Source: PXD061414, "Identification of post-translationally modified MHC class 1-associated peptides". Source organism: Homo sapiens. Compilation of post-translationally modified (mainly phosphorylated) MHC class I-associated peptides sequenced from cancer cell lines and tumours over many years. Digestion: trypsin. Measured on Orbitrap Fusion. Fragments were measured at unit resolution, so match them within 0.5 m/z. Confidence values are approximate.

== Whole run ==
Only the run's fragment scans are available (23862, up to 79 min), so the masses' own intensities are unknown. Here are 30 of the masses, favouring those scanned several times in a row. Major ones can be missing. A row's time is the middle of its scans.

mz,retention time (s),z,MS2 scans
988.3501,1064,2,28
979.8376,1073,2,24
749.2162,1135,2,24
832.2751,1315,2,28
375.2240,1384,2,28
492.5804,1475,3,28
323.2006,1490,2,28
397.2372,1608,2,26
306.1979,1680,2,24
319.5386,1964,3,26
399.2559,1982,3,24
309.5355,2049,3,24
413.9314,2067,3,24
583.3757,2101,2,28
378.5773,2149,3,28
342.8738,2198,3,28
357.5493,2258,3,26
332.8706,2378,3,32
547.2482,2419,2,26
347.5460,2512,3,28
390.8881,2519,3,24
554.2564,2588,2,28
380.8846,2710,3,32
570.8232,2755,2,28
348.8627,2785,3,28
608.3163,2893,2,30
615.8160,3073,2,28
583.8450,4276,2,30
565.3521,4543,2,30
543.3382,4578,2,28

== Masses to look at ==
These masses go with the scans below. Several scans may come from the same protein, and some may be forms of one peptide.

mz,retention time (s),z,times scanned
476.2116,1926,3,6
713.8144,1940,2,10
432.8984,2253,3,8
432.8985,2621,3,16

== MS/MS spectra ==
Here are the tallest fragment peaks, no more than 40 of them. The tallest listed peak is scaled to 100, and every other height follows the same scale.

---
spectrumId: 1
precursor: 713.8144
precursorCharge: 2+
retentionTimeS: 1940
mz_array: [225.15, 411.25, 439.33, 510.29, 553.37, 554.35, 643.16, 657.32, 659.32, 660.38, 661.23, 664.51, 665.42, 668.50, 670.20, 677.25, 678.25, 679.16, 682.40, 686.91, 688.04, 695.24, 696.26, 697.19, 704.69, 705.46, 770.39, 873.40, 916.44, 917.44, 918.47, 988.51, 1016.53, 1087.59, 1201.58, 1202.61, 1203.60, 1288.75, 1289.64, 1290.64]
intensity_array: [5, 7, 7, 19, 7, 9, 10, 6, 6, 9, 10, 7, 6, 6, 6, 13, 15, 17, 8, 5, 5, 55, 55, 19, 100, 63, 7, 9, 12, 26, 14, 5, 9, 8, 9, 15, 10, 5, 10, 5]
Annotated peaks: 439.33 y3, 554.35 y4, 770.39 y6, 917.44 y7, 1016.53 y8, 1087.59 y9, 1202.61 y10, 1289.64 y11, 225.15 b2, 411.25 b4, 510.29 b5, 657.32 b6, 873.40 b8, 988.51 b9, 704.69 p-H2O(2+), 918.47 y7 iso1, 1203.60 y10 iso1, 1290.64 y11 iso1
Call: HSDAVFTDN[+0.9840]YTR
Assignment confidence: 98%

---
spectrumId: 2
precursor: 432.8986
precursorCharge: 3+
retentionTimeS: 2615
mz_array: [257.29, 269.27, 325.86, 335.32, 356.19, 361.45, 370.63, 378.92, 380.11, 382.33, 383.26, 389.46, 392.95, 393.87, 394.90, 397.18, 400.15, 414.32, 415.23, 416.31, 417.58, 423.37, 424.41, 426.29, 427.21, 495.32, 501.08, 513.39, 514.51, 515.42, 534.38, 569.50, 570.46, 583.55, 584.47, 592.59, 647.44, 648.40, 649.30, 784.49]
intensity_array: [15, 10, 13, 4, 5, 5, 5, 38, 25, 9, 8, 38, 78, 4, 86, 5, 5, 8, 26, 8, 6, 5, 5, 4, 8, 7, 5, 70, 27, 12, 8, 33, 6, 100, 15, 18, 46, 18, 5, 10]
Annotated peaks: nothing assigned
Call: no confident match

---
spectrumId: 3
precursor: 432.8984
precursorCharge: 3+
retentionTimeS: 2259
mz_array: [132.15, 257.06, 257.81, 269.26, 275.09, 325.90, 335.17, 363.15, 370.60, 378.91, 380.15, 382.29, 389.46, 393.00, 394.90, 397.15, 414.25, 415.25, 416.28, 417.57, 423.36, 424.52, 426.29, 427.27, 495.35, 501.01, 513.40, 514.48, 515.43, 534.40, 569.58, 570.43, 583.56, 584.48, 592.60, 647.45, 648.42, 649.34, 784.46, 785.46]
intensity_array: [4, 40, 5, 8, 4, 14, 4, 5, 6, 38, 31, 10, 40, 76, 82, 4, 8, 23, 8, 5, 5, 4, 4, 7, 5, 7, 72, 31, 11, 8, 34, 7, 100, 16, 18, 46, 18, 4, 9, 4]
Annotated peaks: nothing assigned
Call: none found

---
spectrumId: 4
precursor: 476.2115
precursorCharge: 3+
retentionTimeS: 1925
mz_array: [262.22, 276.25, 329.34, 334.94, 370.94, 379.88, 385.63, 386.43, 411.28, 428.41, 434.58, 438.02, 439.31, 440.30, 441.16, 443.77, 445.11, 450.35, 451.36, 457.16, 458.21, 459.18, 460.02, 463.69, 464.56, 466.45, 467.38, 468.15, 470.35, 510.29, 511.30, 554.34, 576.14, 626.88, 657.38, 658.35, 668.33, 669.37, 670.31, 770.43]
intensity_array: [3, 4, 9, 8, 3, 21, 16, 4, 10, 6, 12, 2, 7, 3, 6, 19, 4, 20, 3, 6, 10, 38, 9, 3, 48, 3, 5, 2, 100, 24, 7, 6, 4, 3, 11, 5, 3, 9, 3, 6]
Same neutral mass as scan 1, in a different charge state and at about the same time. The peaks in common include scan 1's b4, b5, b6, y3, y4 and y6.
Annotated peaks: 276.25 y2, 439.31 y3, 554.34 y4, 669.37 y5, 770.43 y6, 385.63 y6(2+), 459.18 y7(2+), 411.28 b4, 510.29 b5, 657.38 b6, 329.34 b6(2+), 379.88 b7(2+), 626.88 b11(2+), 450.35 y7-H2O(2+), 470.35 p-H2O(3+), 511.30 b5 iso1, 658.35 b6 iso1, 670.31 y5 iso1
Call: HSDAVFTDN[+0.9840]YTR
Assignment confidence: 98%

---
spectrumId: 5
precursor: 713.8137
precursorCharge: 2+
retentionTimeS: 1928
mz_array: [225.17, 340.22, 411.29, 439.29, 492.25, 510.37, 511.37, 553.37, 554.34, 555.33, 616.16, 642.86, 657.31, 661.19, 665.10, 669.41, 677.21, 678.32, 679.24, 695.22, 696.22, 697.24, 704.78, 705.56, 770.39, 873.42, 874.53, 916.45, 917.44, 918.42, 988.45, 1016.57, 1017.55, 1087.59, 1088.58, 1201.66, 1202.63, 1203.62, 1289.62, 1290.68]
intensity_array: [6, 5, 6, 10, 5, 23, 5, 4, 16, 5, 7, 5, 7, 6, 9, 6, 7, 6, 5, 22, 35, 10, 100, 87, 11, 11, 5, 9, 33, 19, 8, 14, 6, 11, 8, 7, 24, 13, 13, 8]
Same neutral mass as scan 4, in a different charge state and at about the same time. Recurring here: scan 4's b4, b5, b6, y3, y4, y5 and y6.
Annotated peaks: 439.29 y3, 554.34 y4, 669.41 y5, 770.39 y6, 917.44 y7, 1016.57 y8, 1087.59 y9, 1202.63 y10, 1289.62 y11, 225.17 b2, 340.22 b3, 411.29 b4, 510.37 b5, 657.31 b6, 873.42 b8, 988.45 b9, 492.25 b5-H2O, 704.78 p-H2O(2+), 511.37 b5 iso1, 555.33 y4 iso1, 874.53 b8 iso1, 918.42 y7 iso1, 1017.55 y8 iso1, 1088.58 y9 iso1, 1203.62 y10 iso1, 1290.68 y11 iso1
Call: HSDAVFTDN[+0.9840]YTR
Assignment confidence: 98%

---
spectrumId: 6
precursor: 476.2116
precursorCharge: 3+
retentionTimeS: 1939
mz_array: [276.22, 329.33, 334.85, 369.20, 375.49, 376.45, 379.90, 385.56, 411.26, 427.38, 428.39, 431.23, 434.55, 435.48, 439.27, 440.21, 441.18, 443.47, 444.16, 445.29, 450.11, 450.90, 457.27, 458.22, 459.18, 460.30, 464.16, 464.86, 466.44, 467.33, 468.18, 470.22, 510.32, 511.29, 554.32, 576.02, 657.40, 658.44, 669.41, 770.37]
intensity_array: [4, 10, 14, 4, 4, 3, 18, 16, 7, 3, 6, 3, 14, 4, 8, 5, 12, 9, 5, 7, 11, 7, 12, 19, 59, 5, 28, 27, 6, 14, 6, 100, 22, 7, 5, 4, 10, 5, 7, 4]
The same neutral mass as scan 5, in a different charge state and at about the same time. Shared peaks include that scan's b4, b5, b6, y3, y4, y5 and y6.
Annotated peaks: 276.22 y2, 439.27 y3, 554.32 y4, 669.41 y5, 770.37 y6, 385.56 y6(2+), 459.18 y7(2+), 411.26 b4, 510.32 b5, 657.40 b6, 329.33 b6(2+), 379.90 b7(2+), 470.22 p-H2O(3+), 511.29 b5 iso1, 658.44 b6 iso1
Call: HSDAVFTDN[+0.9840]YTR
Assignment confidence: 95%

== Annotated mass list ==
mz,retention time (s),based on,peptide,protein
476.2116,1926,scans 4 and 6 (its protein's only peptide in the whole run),HSDAVFTDN[+0.9840]YTR,VIP (rests on one peptide)
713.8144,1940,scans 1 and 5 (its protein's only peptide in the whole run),HSDAVFTDN[+0.9840]YTR,VIP (rests on one peptide)
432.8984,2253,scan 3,no label,-
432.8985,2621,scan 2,no label,-